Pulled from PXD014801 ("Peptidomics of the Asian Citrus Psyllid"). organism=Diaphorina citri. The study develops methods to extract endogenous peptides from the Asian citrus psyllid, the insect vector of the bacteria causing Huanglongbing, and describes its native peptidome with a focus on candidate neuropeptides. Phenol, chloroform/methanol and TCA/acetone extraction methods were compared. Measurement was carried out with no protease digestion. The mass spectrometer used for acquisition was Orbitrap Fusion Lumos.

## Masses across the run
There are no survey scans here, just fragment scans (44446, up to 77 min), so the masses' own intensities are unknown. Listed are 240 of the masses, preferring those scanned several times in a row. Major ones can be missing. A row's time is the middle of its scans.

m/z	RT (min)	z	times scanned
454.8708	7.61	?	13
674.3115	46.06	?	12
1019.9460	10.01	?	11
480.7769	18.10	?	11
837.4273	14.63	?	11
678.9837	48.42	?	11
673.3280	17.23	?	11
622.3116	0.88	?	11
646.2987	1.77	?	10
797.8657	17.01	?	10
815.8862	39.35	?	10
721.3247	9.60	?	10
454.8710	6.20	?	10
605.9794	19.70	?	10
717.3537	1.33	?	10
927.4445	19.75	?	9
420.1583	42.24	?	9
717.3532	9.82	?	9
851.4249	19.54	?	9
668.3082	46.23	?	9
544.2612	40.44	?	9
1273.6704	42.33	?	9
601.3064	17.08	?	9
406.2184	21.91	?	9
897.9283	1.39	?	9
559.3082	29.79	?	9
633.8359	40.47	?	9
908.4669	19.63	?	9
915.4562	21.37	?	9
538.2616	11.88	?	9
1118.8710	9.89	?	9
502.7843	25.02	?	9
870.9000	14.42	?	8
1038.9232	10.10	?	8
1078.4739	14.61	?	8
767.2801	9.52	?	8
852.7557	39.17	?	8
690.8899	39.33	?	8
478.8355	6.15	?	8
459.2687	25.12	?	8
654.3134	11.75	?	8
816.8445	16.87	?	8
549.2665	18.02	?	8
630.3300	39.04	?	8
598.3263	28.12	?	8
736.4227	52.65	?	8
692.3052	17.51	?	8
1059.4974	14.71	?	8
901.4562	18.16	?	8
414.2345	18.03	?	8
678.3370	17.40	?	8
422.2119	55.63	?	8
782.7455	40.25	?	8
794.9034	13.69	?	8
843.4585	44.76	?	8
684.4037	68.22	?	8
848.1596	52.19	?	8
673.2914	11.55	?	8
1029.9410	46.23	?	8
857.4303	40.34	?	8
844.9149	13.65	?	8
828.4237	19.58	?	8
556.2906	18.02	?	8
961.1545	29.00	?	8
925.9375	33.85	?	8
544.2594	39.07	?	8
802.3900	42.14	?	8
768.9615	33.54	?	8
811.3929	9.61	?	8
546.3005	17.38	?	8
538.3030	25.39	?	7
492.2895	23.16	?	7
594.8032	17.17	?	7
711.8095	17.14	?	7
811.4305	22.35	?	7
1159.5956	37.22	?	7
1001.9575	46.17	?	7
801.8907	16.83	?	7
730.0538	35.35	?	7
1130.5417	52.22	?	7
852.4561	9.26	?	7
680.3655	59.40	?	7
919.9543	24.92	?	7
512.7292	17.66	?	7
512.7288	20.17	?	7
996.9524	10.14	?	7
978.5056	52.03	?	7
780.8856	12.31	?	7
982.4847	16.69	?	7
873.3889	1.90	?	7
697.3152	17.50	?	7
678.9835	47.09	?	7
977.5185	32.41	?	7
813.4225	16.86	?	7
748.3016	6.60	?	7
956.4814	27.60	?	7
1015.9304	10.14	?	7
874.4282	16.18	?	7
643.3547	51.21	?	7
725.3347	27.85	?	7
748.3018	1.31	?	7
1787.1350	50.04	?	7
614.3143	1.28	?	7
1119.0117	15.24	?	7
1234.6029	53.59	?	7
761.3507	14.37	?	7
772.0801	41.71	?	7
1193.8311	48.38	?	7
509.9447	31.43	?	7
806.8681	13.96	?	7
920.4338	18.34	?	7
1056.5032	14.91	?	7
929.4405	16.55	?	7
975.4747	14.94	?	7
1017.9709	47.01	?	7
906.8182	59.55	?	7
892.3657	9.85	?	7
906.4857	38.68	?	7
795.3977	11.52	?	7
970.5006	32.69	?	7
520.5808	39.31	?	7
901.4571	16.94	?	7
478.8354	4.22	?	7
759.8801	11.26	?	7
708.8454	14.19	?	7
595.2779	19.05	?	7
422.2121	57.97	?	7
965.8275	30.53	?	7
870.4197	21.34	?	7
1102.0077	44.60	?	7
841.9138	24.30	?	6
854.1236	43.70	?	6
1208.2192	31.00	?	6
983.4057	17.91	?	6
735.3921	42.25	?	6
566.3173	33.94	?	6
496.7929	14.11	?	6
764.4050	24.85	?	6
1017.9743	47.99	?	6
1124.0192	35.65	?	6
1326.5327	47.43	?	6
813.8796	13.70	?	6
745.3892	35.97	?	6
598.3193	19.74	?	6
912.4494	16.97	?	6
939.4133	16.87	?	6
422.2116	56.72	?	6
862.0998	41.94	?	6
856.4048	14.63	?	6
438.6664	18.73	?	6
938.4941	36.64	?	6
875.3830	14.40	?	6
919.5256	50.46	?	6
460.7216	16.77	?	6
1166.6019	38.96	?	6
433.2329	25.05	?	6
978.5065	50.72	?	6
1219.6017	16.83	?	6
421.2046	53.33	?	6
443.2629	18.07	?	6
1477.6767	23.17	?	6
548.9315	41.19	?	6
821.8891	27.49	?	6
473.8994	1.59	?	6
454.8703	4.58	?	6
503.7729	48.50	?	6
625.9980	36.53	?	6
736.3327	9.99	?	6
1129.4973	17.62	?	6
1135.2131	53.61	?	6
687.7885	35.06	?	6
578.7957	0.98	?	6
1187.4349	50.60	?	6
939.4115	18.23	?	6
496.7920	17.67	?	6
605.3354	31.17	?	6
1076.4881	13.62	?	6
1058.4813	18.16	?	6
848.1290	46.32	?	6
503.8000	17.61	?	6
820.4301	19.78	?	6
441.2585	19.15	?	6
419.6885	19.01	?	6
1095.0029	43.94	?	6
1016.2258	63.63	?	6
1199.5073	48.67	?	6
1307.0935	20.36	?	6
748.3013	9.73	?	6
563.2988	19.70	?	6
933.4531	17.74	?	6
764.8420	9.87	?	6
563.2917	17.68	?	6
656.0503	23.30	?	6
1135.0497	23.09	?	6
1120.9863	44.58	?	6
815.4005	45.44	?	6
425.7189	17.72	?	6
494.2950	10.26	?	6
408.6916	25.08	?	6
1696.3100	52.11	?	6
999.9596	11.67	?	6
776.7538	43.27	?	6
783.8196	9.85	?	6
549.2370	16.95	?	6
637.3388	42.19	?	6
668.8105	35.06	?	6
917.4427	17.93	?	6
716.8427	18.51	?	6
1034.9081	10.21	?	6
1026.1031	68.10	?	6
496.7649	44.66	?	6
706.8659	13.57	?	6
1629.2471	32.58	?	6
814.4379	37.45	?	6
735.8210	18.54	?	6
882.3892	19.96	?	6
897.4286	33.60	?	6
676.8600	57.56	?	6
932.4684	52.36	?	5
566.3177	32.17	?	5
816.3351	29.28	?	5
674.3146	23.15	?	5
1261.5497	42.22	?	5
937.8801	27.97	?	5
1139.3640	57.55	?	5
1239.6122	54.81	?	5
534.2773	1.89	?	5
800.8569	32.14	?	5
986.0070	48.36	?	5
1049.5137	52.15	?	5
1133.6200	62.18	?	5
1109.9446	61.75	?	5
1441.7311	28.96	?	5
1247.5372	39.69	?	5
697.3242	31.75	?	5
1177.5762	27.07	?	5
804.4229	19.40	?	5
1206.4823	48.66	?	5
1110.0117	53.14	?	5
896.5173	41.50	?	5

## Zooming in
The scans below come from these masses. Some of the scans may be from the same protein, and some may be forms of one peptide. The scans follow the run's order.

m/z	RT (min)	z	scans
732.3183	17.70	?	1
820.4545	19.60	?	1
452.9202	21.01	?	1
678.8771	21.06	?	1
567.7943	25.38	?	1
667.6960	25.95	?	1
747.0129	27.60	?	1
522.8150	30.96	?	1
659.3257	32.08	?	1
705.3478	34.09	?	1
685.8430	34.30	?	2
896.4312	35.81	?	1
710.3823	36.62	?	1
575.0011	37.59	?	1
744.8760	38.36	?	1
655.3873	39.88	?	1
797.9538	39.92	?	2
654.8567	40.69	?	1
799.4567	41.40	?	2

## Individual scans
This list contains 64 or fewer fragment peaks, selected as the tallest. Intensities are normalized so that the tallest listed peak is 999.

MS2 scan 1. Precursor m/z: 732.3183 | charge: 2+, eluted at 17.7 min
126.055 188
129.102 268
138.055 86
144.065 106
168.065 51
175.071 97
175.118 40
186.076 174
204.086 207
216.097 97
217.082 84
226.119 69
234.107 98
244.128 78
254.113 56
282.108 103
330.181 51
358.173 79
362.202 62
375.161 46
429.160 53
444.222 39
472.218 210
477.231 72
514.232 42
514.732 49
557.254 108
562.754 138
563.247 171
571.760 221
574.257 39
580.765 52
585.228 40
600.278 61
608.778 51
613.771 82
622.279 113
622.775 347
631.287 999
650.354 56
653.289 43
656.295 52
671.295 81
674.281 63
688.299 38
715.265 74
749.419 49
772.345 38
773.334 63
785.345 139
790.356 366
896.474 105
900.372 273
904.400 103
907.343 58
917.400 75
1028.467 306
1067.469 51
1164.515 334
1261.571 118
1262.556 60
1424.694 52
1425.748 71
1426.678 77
Matched peaks: 175.071 = a2, 216.097 = y2-18, 217.082 = y2-17, 234.107 = y2, 244.128 = internal-DK, 282.108 = b3-18, 358.173 = internal-PPY, 362.202 = y3, 429.160 = internal-PSED, 472.218 = internal-PPYN, 477.231 = y4, 557.254 = internal-PSEDK, 622.279 = y11-18(2+), 622.775 = y11-17(2+), 631.287 = y11(2+), 671.295 = internal-PSEDKN, 674.281 = b6, 772.345 = y7-18, 773.334 = y7-17, 790.356 = y7, 904.400 = y8, 1067.469 = y9, 1164.515 = y10, 1261.571 = y11
Peptide call: DSPPYNPSEDKNT
Confidence: 99%
Lower-ranked matches: n/a

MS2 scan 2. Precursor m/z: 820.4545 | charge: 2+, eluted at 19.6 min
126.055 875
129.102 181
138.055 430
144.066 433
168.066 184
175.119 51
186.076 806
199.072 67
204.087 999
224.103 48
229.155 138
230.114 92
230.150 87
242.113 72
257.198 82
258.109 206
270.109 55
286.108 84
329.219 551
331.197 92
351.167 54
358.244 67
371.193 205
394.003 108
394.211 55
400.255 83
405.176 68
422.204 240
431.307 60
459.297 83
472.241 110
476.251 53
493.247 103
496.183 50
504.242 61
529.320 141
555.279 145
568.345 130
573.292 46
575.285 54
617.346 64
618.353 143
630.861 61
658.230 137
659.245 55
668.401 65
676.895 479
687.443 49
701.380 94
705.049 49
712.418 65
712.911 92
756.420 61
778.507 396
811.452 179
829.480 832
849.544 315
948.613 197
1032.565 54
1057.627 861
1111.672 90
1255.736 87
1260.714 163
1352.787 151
Matched peaks: 129.102 = y1-18, 199.072 = b2-18, 257.198 = y2-18, 270.109 = b3-18, 431.307 = y3, 676.895 = y12(2+), 712.418 = y13(2+), 778.507 = y6, 811.452 = parent-18(2+), 849.544 = y7, 948.613 = y8, 1111.672 = y9, 1255.736 = y11, 1352.787 = y12
Peptide call: ESAPGSYVAPHLRKK
Confidence: 99%
Lower-ranked matches: n/a

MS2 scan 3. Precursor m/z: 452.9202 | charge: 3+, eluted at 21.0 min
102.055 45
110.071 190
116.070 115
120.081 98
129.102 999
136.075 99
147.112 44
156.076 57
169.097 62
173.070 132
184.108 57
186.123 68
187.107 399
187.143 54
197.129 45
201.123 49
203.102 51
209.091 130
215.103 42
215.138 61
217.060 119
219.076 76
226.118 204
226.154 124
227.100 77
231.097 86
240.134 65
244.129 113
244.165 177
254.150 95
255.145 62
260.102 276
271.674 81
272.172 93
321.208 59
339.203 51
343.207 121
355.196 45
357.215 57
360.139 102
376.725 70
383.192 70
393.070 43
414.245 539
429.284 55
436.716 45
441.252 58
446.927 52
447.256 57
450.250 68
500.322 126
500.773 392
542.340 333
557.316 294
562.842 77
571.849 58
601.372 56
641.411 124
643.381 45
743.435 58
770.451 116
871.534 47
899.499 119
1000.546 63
Matched peaks: 102.055 = E immonium, 226.118 = b2-18, 227.100 = b2-17, 240.134 = internal-AAP, 244.129 = b2, 255.145 = y2-17, 271.674 = y5(2+), 272.172 = y2, 321.208 = y6(2+), 339.203 = b3-18, 343.207 = y3, 357.215 = b3, 360.139 = internal-TEE, 376.725 = y7-18(2+), 414.245 = y4, 450.250 = y8(2+), 500.773 = y9(2+), 542.340 = y5, 557.316 = y10(2+), 641.411 = y6, 770.451 = y7, 899.499 = y8, 1000.546 = y9
Peptide call: DKITEEVKAAPR
Confidence: 99%
Lower-ranked matches: n/a

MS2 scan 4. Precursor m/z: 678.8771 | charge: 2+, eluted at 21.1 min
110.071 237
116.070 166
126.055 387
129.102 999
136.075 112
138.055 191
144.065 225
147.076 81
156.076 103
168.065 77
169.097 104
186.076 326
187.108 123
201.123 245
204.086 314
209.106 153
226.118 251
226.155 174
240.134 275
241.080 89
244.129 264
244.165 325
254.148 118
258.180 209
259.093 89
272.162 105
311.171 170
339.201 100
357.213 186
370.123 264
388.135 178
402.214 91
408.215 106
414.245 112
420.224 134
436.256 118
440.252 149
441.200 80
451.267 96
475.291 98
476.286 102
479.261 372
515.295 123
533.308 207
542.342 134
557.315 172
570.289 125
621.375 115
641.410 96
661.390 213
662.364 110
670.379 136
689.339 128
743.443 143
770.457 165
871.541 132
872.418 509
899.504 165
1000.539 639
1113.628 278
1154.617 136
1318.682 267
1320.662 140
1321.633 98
Same neutral mass as scan 3, at another charge and at about the same time. The peaks in common include that scan's b3, y4, y5, y6, y7, y8, y9 and y10(2+).
Matched peaks: 226.118 = b2-18, 240.134 = internal-AAP, 244.129 = b2, 339.201 = b3-18, 357.213 = b3, 408.215 = b7(2+), 414.245 = y4, 440.252 = b4-18, 542.342 = y5, 557.315 = y10(2+), 621.375 = y11(2+), 641.410 = y6, 770.457 = y7, 899.504 = y8, 1000.539 = y9, 1113.628 = y10
Peptide call: DKITEEVKAAPR
Confidence: 99%
Lower-ranked matches: n/a

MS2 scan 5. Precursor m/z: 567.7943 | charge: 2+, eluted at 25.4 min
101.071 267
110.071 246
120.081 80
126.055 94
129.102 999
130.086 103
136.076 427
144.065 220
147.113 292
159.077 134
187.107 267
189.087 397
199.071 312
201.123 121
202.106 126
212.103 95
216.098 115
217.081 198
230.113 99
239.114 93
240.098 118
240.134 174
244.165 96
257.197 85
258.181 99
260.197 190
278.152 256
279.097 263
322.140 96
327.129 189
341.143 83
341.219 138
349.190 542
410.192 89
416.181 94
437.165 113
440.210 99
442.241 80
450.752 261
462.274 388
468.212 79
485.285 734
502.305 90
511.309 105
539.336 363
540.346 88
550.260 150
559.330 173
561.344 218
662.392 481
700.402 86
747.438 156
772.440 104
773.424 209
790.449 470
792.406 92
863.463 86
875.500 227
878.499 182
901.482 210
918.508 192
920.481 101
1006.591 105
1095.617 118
Matched peaks: 101.071 = Q immonium, 129.102 = y1-18, 130.086 = y1-17, 147.113 = y1, 189.087 = a2, 199.071 = b2-18, 217.081 = b2, 278.152 = y2, 327.129 = b3-18, 349.190 = y3, 450.752 = y8-18(2+), 462.274 = y4, 561.344 = y5, 662.392 = y6, 772.440 = y7-18, 773.424 = y7-17, 790.449 = y7, 901.482 = y8-17, 918.508 = y8
Peptide call: DTQQTVIAMK
Confidence: 99%
Lower-ranked matches: n/a

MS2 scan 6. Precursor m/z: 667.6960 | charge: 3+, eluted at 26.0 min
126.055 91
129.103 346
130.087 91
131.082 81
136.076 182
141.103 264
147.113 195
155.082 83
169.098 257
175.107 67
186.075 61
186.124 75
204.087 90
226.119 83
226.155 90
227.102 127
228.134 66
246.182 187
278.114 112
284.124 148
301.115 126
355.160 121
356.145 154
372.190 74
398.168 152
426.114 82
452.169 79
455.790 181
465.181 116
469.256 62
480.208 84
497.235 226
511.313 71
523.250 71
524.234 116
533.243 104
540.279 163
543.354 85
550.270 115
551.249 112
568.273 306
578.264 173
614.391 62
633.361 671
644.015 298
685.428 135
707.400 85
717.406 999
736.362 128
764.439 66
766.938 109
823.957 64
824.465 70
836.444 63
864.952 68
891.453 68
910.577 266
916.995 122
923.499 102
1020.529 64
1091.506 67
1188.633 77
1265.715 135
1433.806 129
Matched peaks: 129.103 = y1-18, 130.087 = y1-17, 141.103 = a2, 147.113 = y1, 155.082 = internal-PG, 169.098 = b2, 226.119 = b3, 226.155 = internal-PK, 227.102 = internal-PE, 246.182 = y2, 284.124 = internal-PGE, 301.115 = internal-GEN, 355.160 = b4, 356.145 = internal-PEE, 398.168 = internal-PGEN, 455.790 = y9(2+), 497.235 = internal-PGENV, 511.313 = y10-18(2+), 524.234 = internal-PAPEE, 540.279 = a6, 543.354 = y5, 550.270 = b6-18, 551.249 = b6-17, 568.273 = b6, 614.391 = y6, 633.361 = y12(2+), 644.015 = y19(3+), 685.428 = y7, 717.406 = y14(2+), 736.362 = b8, 766.938 = y15(2+), 823.957 = y16(2+), 824.465 = y16(2+) 13C, 910.577 = y9, 916.995 = y18(2+), 1091.506 = b11, 1265.715 = y12, 1433.806 = y14
Peptide call: APGENVPAPEEPKAAPTVVK
Confidence: 99%
Lower-ranked matches: n/a

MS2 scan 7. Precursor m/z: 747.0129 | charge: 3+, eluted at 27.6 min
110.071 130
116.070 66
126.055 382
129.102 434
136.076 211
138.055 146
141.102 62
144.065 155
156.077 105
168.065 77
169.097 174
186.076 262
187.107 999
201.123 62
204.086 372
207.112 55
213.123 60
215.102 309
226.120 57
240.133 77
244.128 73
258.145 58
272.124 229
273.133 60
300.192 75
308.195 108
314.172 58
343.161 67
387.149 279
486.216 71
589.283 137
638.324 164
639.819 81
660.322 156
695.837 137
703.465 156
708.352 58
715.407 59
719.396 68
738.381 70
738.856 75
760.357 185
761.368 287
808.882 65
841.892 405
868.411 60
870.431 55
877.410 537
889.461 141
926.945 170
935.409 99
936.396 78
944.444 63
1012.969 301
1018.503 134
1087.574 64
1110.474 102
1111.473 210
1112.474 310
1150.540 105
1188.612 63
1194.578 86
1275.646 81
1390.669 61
Matched peaks: 110.071 = H immonium, 136.076 = Y immonium, 156.077 = y1, 187.107 = a2, 215.102 = b2, 240.133 = internal-EK-18, 244.128 = a3, 258.145 = internal-EK, 272.124 = b3, 343.161 = internal-GDVA, 387.149 = b4, 486.216 = b5, 589.283 = y5, 638.324 = y12(2+), 660.322 = y6, 695.837 = y13(2+), 760.357 = y14(2+), 761.368 = y7, 841.892 = y15(2+), 868.411 = y16-18(2+), 877.410 = y16(2+), 889.461 = y8, 926.945 = y17(2+), 1012.969 = y19(2+), 1018.503 = y9, 1188.612 = y11, 1275.646 = y12, 1390.669 = y13
Peptide call: DVGDVAYEDSGLEKTAGGRYH
Confidence: 99%
Lower-ranked matches: n/a

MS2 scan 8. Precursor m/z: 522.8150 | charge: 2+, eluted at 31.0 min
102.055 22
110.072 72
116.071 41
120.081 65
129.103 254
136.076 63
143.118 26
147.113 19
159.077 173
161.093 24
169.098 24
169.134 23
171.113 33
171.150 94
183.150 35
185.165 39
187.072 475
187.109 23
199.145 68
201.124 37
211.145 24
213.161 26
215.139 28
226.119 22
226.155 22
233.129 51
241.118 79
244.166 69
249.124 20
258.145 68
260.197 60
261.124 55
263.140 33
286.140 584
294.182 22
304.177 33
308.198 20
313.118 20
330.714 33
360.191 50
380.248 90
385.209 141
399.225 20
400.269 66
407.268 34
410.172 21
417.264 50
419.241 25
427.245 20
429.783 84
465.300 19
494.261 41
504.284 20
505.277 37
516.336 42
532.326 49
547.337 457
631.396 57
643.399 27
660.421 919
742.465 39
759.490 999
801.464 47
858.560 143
Matched peaks: 120.081 = F immonium, 129.103 = y1-18, 143.118 = internal-AV-28, 147.113 = y1, 159.077 = a2, 171.113 = internal-AV, 171.150 = internal-VV-28, 185.165 = internal-VL-28, 187.072 = b2, 199.145 = internal-VV, 213.161 = internal-VL, 226.155 = y2-18, 244.166 = y2, 258.145 = a3, 286.140 = b3, 304.177 = internal-FR, 330.714 = y5(2+), 380.248 = y6(2+), 385.209 = b4, 400.269 = y3, 417.264 = internal-LFR, 429.783 = y7(2+), 465.300 = y8(2+), 547.337 = y4, 643.399 = y5-17, 660.421 = y5, 742.465 = y6-17, 759.490 = y6, 801.464 = b7, 858.560 = y7
Peptide call: DAVVLFRPK
Confidence: 99%
Lower-ranked matches: n/a

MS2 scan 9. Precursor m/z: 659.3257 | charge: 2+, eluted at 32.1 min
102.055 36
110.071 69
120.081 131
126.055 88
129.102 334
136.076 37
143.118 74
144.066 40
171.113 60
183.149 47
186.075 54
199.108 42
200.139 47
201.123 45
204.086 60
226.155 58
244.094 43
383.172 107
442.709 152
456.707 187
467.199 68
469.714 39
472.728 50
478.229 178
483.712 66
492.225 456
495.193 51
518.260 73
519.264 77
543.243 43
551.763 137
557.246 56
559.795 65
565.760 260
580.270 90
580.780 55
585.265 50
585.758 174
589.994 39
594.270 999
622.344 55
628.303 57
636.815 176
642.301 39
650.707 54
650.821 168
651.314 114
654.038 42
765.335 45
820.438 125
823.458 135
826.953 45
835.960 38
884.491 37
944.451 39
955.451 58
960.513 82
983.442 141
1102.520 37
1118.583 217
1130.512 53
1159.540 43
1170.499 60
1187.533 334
Matched peaks: 102.055 = E immonium, 110.071 = H immonium, 120.081 = F immonium, 244.094 = b3, 383.172 = b7(2+), 456.707 = b8(2+), 467.199 = a5, 483.712 = b9-17(2+), 492.225 = b9(2+), 495.193 = b5, 557.246 = b10-17(2+), 565.760 = b10(2+), 585.265 = b11-18(2+), 585.758 = b11-17(2+), 594.270 = b11(2+), 765.335 = b7, 823.458 = y7, 955.451 = a9, 960.513 = y8, 983.442 = b9, 1102.520 = a10, 1130.512 = b10, 1159.540 = a11, 1170.499 = b11-17, 1187.533 = b11
Peptide call: GGENHNRFAFGI-(amid)
Confidence: 99%
Lower-ranked matches: n/a

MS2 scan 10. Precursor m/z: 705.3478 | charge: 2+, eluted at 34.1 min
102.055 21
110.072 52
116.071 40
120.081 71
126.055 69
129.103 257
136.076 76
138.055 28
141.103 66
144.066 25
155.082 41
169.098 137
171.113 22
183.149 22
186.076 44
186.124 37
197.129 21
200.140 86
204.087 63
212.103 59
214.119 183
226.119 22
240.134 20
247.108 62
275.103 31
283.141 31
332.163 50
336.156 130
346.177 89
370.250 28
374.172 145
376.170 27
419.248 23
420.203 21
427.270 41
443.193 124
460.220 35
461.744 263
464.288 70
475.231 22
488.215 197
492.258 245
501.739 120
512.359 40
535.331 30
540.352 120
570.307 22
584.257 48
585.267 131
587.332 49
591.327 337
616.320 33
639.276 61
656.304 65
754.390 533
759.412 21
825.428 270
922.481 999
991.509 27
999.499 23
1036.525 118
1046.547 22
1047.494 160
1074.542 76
Matched peaks: 136.076 = Y immonium, 141.103 = internal-PA-28, 155.082 = internal-PG, 169.098 = internal-PA, 186.124 = internal-VN-28, 212.103 = internal-NP, 214.119 = internal-VN, 247.108 = a2, 275.103 = b2, 283.141 = internal-NPA, 332.163 = internal-PAY, 336.156 = y3, 346.177 = a3, 374.172 = b3, 460.220 = a4, 461.744 = y8(2+), 475.231 = y4-17, 488.215 = b4, 492.258 = y4, 585.267 = b5, 587.332 = internal-PAYVR, 591.327 = y5, 639.276 = b6-17, 656.304 = b6, 754.390 = y6, 825.428 = y7, 922.481 = y8, 1036.525 = y9, 1046.547 = a9, 1074.542 = b9
Peptide call: (pyro)-QYVNPAYVRPGY
Confidence: 99%
Lower-ranked matches: n/a

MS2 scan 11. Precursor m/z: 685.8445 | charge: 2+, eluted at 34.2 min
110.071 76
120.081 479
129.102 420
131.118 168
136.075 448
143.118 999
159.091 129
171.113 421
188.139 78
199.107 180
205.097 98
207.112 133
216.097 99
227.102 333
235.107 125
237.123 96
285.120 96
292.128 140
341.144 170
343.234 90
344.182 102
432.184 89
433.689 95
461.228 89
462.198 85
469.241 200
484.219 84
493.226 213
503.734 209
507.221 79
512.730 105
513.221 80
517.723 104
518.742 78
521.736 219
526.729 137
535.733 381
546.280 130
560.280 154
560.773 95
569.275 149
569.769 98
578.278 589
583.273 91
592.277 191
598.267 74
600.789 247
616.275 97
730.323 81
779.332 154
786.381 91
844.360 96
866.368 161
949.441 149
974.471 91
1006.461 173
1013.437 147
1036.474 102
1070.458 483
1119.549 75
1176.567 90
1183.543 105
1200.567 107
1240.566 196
Matched peaks: 120.081 = F immonium, 131.118 = y1, 136.075 = Y immonium, 143.118 = a2, 171.113 = b2, 188.139 = y2, 292.128 = internal-SFG, 341.144 = internal-PEN, 469.241 = internal-PENK, 518.742 = b9(2+), 583.273 = b10-18(2+), 592.277 = b10(2+), 600.789 = y10(2+), 616.275 = internal-PENKM(ox), 786.381 = b7, 949.441 = b8, 974.471 = y8, 1036.474 = b9, 1119.549 = b10-64, 1176.567 = b11-64, 1183.543 = b10, 1200.567 = y10, 1240.566 = b11
Peptide call: GLPENKM(ox)YSFGL-(amid)
Confidence: 99%
Lower-ranked matches: n/a

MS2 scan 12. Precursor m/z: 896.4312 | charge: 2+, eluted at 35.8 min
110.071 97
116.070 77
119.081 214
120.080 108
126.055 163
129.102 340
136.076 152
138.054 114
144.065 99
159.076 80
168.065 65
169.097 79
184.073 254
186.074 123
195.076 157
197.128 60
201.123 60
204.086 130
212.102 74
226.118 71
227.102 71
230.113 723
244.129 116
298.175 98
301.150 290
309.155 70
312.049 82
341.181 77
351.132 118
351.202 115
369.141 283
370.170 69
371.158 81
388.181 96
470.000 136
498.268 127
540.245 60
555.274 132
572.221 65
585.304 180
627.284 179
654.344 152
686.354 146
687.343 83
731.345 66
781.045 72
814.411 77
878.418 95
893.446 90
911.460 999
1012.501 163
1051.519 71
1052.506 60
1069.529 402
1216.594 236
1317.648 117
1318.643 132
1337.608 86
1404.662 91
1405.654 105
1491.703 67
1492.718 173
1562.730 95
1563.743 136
Matched peaks: 120.080 = F immonium, 129.102 = y1-18, 159.076 = internal-AS, 212.102 = b2-18, 226.118 = internal-PGA, 230.113 = b2, 301.150 = b3, 351.202 = y3, 370.170 = b4-18, 371.158 = b4-17, 388.181 = b4, 498.268 = y4, 585.304 = y5, 686.354 = y6, 814.411 = y8, 893.446 = y9-18, 911.460 = y9, 1012.501 = y10, 1051.519 = y11-18, 1052.506 = y11-17, 1069.529 = y11, 1216.594 = y12, 1317.648 = y13, 1318.643 = y13 13C, 1404.662 = y14, 1405.654 = y14 13C, 1491.703 = y15, 1562.730 = y16, 1563.743 = y16 13C
Peptide call: TQASSTFGTPGATSFGFK
Confidence: 99%
Lower-ranked matches: n/a

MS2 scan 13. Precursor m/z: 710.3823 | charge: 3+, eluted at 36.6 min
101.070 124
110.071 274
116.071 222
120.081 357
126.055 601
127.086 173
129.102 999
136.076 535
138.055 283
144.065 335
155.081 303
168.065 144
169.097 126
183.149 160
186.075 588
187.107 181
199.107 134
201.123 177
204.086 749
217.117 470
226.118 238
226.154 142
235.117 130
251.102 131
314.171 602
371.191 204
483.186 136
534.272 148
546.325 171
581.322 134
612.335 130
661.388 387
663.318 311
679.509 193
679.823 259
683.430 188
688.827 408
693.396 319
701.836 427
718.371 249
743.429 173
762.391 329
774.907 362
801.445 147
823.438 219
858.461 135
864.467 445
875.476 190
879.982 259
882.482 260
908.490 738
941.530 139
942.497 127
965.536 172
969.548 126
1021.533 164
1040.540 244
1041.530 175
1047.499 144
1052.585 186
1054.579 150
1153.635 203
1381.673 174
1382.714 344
Matched peaks: 110.071 = H immonium, 199.107 = y2-18, 217.117 = y2, 226.118 = internal-GAP, 314.171 = y3, 371.191 = y4, 581.322 = y6, 663.318 = b7, 718.371 = b14(2+), 762.391 = b8, 774.907 = b15(2+), 823.438 = b16(2+), 858.461 = b9-17, 875.476 = b9, 879.982 = b17(2+), 908.490 = b18(2+), 965.536 = y9, 1052.585 = y10, 1153.635 = y11
Peptide call: SGAPHNVVITTSDRLPIGPPT
Confidence: 99%
Lower-ranked matches: n/a

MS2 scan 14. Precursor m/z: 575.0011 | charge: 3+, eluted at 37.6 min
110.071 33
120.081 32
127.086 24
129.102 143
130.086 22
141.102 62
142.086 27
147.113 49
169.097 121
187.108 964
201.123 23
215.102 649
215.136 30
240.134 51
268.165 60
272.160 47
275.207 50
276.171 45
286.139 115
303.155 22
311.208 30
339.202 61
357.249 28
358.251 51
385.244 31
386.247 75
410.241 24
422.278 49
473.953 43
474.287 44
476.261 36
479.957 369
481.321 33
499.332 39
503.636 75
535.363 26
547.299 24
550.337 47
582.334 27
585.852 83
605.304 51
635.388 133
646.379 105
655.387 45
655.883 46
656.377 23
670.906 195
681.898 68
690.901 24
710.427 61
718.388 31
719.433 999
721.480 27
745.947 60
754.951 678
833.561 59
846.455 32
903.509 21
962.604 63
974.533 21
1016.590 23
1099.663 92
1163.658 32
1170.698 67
Matched peaks: 110.071 = H immonium, 120.081 = F immonium, 129.102 = y1-18, 130.086 = y1-17, 141.102 = internal-AP-28, 147.113 = y1, 169.097 = internal-AP, 187.108 = a2, 215.102 = b2, 240.134 = internal-APA, 268.165 = internal-VAP, 275.207 = y2, 276.171 = internal-FK, 286.139 = b3, 339.202 = internal-VAPA, 422.278 = y3, 476.261 = internal-PAVAH, 479.957 = y13(3+), 503.636 = y14(3+), 535.363 = y4, 550.337 = y9(2+), 585.852 = y10(2+), 605.304 = internal-PAVAHE, 635.388 = y11(2+), 670.906 = y12(2+), 710.427 = y13-18(2+), 719.433 = y13(2+), 745.947 = y14-18(2+), 754.951 = y14(2+), 833.561 = y7, 962.604 = y8, 1099.663 = y9, 1170.698 = y10
Peptide call: DVAPAVAHEIGKIFKK
Confidence: 99%
Lower-ranked matches: n/a

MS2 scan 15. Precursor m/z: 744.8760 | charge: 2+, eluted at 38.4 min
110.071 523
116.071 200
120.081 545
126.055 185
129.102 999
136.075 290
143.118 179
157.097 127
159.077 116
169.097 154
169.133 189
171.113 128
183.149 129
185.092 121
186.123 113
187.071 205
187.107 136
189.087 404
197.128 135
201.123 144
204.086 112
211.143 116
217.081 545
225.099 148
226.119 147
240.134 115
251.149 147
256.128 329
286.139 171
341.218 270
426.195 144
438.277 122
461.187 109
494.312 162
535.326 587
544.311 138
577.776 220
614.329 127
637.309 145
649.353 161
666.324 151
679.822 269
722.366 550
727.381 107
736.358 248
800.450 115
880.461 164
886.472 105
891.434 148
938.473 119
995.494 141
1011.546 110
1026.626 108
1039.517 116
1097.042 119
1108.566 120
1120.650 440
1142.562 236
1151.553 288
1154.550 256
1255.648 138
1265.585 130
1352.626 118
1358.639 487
Matched peaks: none made
Peptide call: unassigned

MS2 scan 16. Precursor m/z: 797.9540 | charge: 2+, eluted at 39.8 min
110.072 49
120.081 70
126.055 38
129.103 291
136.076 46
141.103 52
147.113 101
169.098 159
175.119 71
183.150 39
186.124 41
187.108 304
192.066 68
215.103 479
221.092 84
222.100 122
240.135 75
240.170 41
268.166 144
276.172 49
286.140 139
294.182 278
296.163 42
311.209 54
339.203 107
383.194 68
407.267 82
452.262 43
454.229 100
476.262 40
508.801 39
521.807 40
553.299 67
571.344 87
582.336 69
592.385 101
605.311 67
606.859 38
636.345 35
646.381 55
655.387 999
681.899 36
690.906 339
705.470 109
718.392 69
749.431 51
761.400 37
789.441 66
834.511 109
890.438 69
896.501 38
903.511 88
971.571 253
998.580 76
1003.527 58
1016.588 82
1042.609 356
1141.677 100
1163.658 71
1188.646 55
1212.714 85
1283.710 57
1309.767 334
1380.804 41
Against scan 14, this peptide measures about 128.09 Da lighter. Recurring here: scan 14's b2, b3 and y1. Moved by the same mass: that scan's y3 to 294.182 (y2 here), y4 to 407.267 (y3 here), y7 to 705.470 (y6 here), y8 to 834.511 (y7 here), y9 to 971.571 (y8 here).
Matched peaks: 110.072 = H immonium, 120.081 = F immonium, 129.103 = y1-18, 141.103 = internal-AP-28, 147.113 = y1, 169.098 = internal-AP, 186.124 = internal-GK, 187.108 = a2, 215.103 = b2, 240.135 = internal-APA, 268.166 = internal-VAP, 276.172 = y2-18, 286.140 = b3, 294.182 = y2, 339.203 = internal-VAPA, 383.194 = b4, 407.267 = y3, 454.229 = b5, 476.262 = internal-PAVAH, 521.807 = y9(2+), 553.299 = b6, 571.344 = y10(2+), 592.385 = y5, 605.311 = internal-PAVAHE, 606.859 = y11(2+), 646.381 = y12-18(2+), 655.387 = y12(2+), 681.899 = y13-18(2+), 690.906 = y13(2+), 705.470 = y6, 761.400 = b8, 789.441 = parent-17(2+), 834.511 = y7, 890.438 = b9, 971.571 = y8, 1003.527 = b10, 1042.609 = y9, 1141.677 = y10, 1188.646 = b12, 1212.714 = y11, 1283.710 = b13-18, 1309.767 = y12, 1380.804 = y13
Peptide call: DVAPAVAHEIGKIFK
Confidence: 99%
Lower-ranked matches: n/a

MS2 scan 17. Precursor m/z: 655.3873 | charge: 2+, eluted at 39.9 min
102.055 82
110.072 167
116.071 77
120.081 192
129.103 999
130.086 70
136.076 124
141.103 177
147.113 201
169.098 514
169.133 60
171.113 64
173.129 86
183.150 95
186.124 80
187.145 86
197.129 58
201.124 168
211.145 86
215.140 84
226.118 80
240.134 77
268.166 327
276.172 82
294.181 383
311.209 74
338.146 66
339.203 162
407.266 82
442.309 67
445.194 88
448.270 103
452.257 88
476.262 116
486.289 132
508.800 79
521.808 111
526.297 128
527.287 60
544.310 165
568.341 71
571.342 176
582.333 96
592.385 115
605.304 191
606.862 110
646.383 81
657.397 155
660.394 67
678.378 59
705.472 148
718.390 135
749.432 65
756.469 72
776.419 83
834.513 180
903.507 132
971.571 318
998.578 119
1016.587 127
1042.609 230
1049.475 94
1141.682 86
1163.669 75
Against scan 16, the neutral mass is about 285.13 Da lighter. The peaks in common include scan 16's y6, y7, y8, y9, y9(2+), y10, y10(2+) and y11(2+). Shifted by that mass: that scan's b5 to 169.098 (b2 here), b6 to 268.166 (b3 here), b8 to 476.262 (b5 here), b9 to 605.304 (b6 here), b10 to 718.390 (b7 here).
Matched peaks: 102.055 = E immonium, 110.072 = H immonium, 120.081 = F immonium, 129.103 = y1-18, 130.086 = y1-17, 141.103 = a2, 147.113 = y1, 169.098 = b2, 171.113 = internal-AV, 186.124 = internal-GK, 268.166 = b3, 276.172 = y2-18, 294.181 = y2, 311.209 = a4, 338.146 = internal-AHE, 339.203 = b4, 407.266 = y3, 448.270 = a5, 452.257 = b9(2+), 476.262 = b5, 486.289 = y8(2+), 508.800 = b10(2+), 521.808 = y9(2+), 571.342 = y10(2+), 582.333 = b11(2+), 592.385 = y5, 605.304 = b6, 606.862 = y11(2+), 646.383 = parent-18(2+), 705.472 = y6, 718.390 = b7, 834.513 = y7, 903.507 = b9, 971.571 = y8, 998.578 = b10-18, 1016.587 = b10, 1042.609 = y9, 1141.682 = y10, 1163.669 = b11
Peptide call: PAVAHEIGKIFK
Confidence: 99%
Lower-ranked matches: n/a

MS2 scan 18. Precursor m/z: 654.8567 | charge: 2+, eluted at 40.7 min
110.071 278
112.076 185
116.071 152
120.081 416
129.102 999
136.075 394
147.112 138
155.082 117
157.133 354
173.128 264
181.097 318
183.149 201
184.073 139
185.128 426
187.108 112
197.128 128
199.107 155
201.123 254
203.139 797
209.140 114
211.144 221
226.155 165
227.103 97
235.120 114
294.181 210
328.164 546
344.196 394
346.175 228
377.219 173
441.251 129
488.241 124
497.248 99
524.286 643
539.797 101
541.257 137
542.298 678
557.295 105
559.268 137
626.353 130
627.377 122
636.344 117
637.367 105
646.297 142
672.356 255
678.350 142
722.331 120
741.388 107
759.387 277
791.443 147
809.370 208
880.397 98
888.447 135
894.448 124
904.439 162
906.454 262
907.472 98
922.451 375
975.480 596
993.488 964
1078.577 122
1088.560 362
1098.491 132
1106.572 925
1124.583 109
Matched peaks: 136.075 = Y immonium, 157.133 = a2, 185.128 = b2, 203.139 = y2, 488.241 = b9-18(2+), 497.248 = b9(2+), 678.350 = b6, 888.447 = b8-18, 906.454 = b8, 975.480 = b9-18, 993.488 = b9, 1078.577 = a10, 1088.560 = b10-18, 1106.572 = b10, 1124.583 = y10
Peptide call: LAYSKDLDSLLA
Confidence: 99%
Lower-ranked matches: n/a

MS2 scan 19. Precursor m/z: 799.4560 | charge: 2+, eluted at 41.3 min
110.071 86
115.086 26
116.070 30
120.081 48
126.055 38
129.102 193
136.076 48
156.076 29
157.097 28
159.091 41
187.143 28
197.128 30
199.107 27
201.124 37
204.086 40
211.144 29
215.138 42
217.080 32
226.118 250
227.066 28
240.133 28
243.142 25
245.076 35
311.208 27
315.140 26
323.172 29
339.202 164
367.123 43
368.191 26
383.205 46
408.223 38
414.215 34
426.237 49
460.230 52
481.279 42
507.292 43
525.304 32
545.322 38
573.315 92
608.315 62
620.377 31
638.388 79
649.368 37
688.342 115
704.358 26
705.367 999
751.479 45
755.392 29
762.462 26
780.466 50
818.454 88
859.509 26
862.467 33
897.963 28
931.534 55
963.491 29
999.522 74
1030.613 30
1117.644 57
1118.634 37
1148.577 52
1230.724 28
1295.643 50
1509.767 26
Matched peaks: 110.071 = H immonium, 115.086 = a2, 201.124 = internal-LS, 211.144 = internal-IP, 226.118 = internal-PQ, 240.133 = b3, 323.172 = internal-PPQ, 339.202 = internal-PQL, 368.191 = b4, 383.205 = y3, 426.237 = internal-PQLS, 460.230 = internal-PPQH, 481.279 = b5, 507.292 = y9-17(2+), 525.304 = internal-PQLSV, 573.315 = internal-PPQHL, 608.315 = y5, 638.388 = internal-PQLSVL, 649.368 = b7-18, 688.342 = y6-17, 705.367 = y6, 762.462 = b8-18, 780.466 = b8, 818.454 = y7, 931.534 = y8, 1030.613 = y9, 1117.644 = y10, 1230.724 = y11
Peptide call: AAPQLSVLIPPQHLN
Confidence: 99%
Lower-ranked matches: n/a

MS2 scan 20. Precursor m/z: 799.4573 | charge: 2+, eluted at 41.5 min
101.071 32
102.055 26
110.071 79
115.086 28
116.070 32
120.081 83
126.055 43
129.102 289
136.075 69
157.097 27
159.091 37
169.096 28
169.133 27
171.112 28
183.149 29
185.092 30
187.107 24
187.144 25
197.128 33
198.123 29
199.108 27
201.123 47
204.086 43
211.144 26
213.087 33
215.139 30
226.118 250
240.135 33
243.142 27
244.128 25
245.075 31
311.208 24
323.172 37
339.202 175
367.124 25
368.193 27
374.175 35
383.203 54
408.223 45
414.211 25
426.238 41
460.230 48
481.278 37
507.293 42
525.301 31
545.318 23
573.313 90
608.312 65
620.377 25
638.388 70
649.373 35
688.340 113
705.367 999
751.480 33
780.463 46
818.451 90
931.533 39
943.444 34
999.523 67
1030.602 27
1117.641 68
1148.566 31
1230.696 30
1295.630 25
The same precursor as scan 19 and at about the same time. Recurring here: scan 19's b8, y3, y5, y6, y7, y8, y9 and y10.
Matched peaks: 101.071 = Q immonium, 110.071 = H immonium, 115.086 = a2, 169.096 = internal-AP, 183.149 = internal-IP-28, 187.107 = internal-SV, 198.123 = internal-PQ-28, 201.123 = internal-LS, 211.144 = internal-IP, 226.118 = internal-PQ, 240.135 = b3, 323.172 = internal-PPQ, 339.202 = internal-PQL, 368.193 = b4, 383.203 = y3, 426.238 = internal-PQLS, 460.230 = internal-PPQH, 481.278 = b5, 507.293 = y9-17(2+), 525.301 = internal-PQLSV, 573.313 = internal-PPQHL, 608.312 = y5, 638.388 = internal-PQLSVL, 649.373 = b7-18, 688.340 = y6-17, 705.367 = y6, 780.463 = b8, 818.451 = y7, 931.533 = y8, 1030.602 = y9, 1117.641 = y10
Peptide call: AAPQLSVLIPPQHLN
Confidence: 99%
Lower-ranked matches: n/a

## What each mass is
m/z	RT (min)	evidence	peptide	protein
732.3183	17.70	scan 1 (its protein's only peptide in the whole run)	DSPPYNPSEDKNT	Uncharacterized protein LOC108252544 isoform X1 (A0A3Q0IVF5) (rests on one peptide)
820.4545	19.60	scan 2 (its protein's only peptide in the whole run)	ESAPGSYVAPHLRKK	Protein CDV3 homolog (A0A1S3DFQ8) (rests on one peptide)
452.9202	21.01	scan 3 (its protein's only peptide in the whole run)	DKITEEVKAAPR	Golgin subfamily A member 4-like (A0A3Q0IWE5) (rests on one peptide)
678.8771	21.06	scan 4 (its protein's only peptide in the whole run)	DKITEEVKAAPR	Golgin subfamily A member 4-like (A0A3Q0IWE5) (rests on one peptide)
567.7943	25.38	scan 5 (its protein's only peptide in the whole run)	DTQQTVIAMK	Charged multivesicular body protein 5 (A0A3Q0J382) (rests on one peptide)
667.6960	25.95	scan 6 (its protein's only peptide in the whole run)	APGENVPAPEEPKAAPTVVK	UBX domain-containing protein 1-B-like (A0A1S4ECK4) (rests on one peptide)
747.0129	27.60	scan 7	DVGDVAYEDSGLEKTAGGRYH	Allatostatins (A0A2U9PG55)
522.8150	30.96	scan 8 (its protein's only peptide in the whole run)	DAVVLFRPK	protein disulfide-isomerase (A0A3Q0IYI0) (rests on one peptide)
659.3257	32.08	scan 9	GGENHNRFAFGI-(amid)	Allatostatins (A0A2U9PG55)
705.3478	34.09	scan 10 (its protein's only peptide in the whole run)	(pyro)-QYVNPAYVRPGY	Larval cuticle protein A2B-like (A0A1S3DFD7) (rests on one peptide)
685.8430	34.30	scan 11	GLPENKM(ox)YSFGL-(amid)	Allatostatins (A0A2U9PG55)
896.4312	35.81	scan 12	TQASSTFGTPGATSFGFK	E3 SUMO-protein ligase RanBP2-like (A0A3Q0IVQ6)
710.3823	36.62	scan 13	SGAPHNVVITTSDRLPIGPPT	E3 SUMO-protein ligase RanBP2-like (A0A3Q0IVQ6)
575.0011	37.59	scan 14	DVAPAVAHEIGKIFKK	Uncharacterized protein LOC103521603 (A0A1S3DN85)
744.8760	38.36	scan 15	unlabelled	-
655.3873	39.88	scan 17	PAVAHEIGKIFK	Uncharacterized protein LOC103521603 (A0A1S3DN85)
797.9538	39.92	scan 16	DVAPAVAHEIGKIFK	Uncharacterized protein LOC103521603 (A0A1S3DN85)
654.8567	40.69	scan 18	LAYSKDLDSLLA	Allatostatins (A0A2U9PG55)
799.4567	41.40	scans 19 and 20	AAPQLSVLIPPQHLN	E3 SUMO-protein ligase RanBP2-like (A0A3Q0IVQ6)

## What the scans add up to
- Scans 7, 9, 11 and 18: 4 peptides of Allatostatins (LOC103513243, A0A2U9PG55). These scans cover residues 63-74, 78-89, 136-147 and 151-171 of its 181 residues.
- Scans 12, 13, 19 and 20: 3 peptides of E3 SUMO-protein ligase RanBP2-like (LOC103510510, A0A3Q0IVQ6). These scans cover residues 132-167 and 605-622 of its 1144 residues.
- Scans 14, 16 and 17: 3 peptides of Uncharacterized protein LOC103521603 (LOC103521603, A0A1S3DN85). These scans cover residues 116-131 of its 131 residues.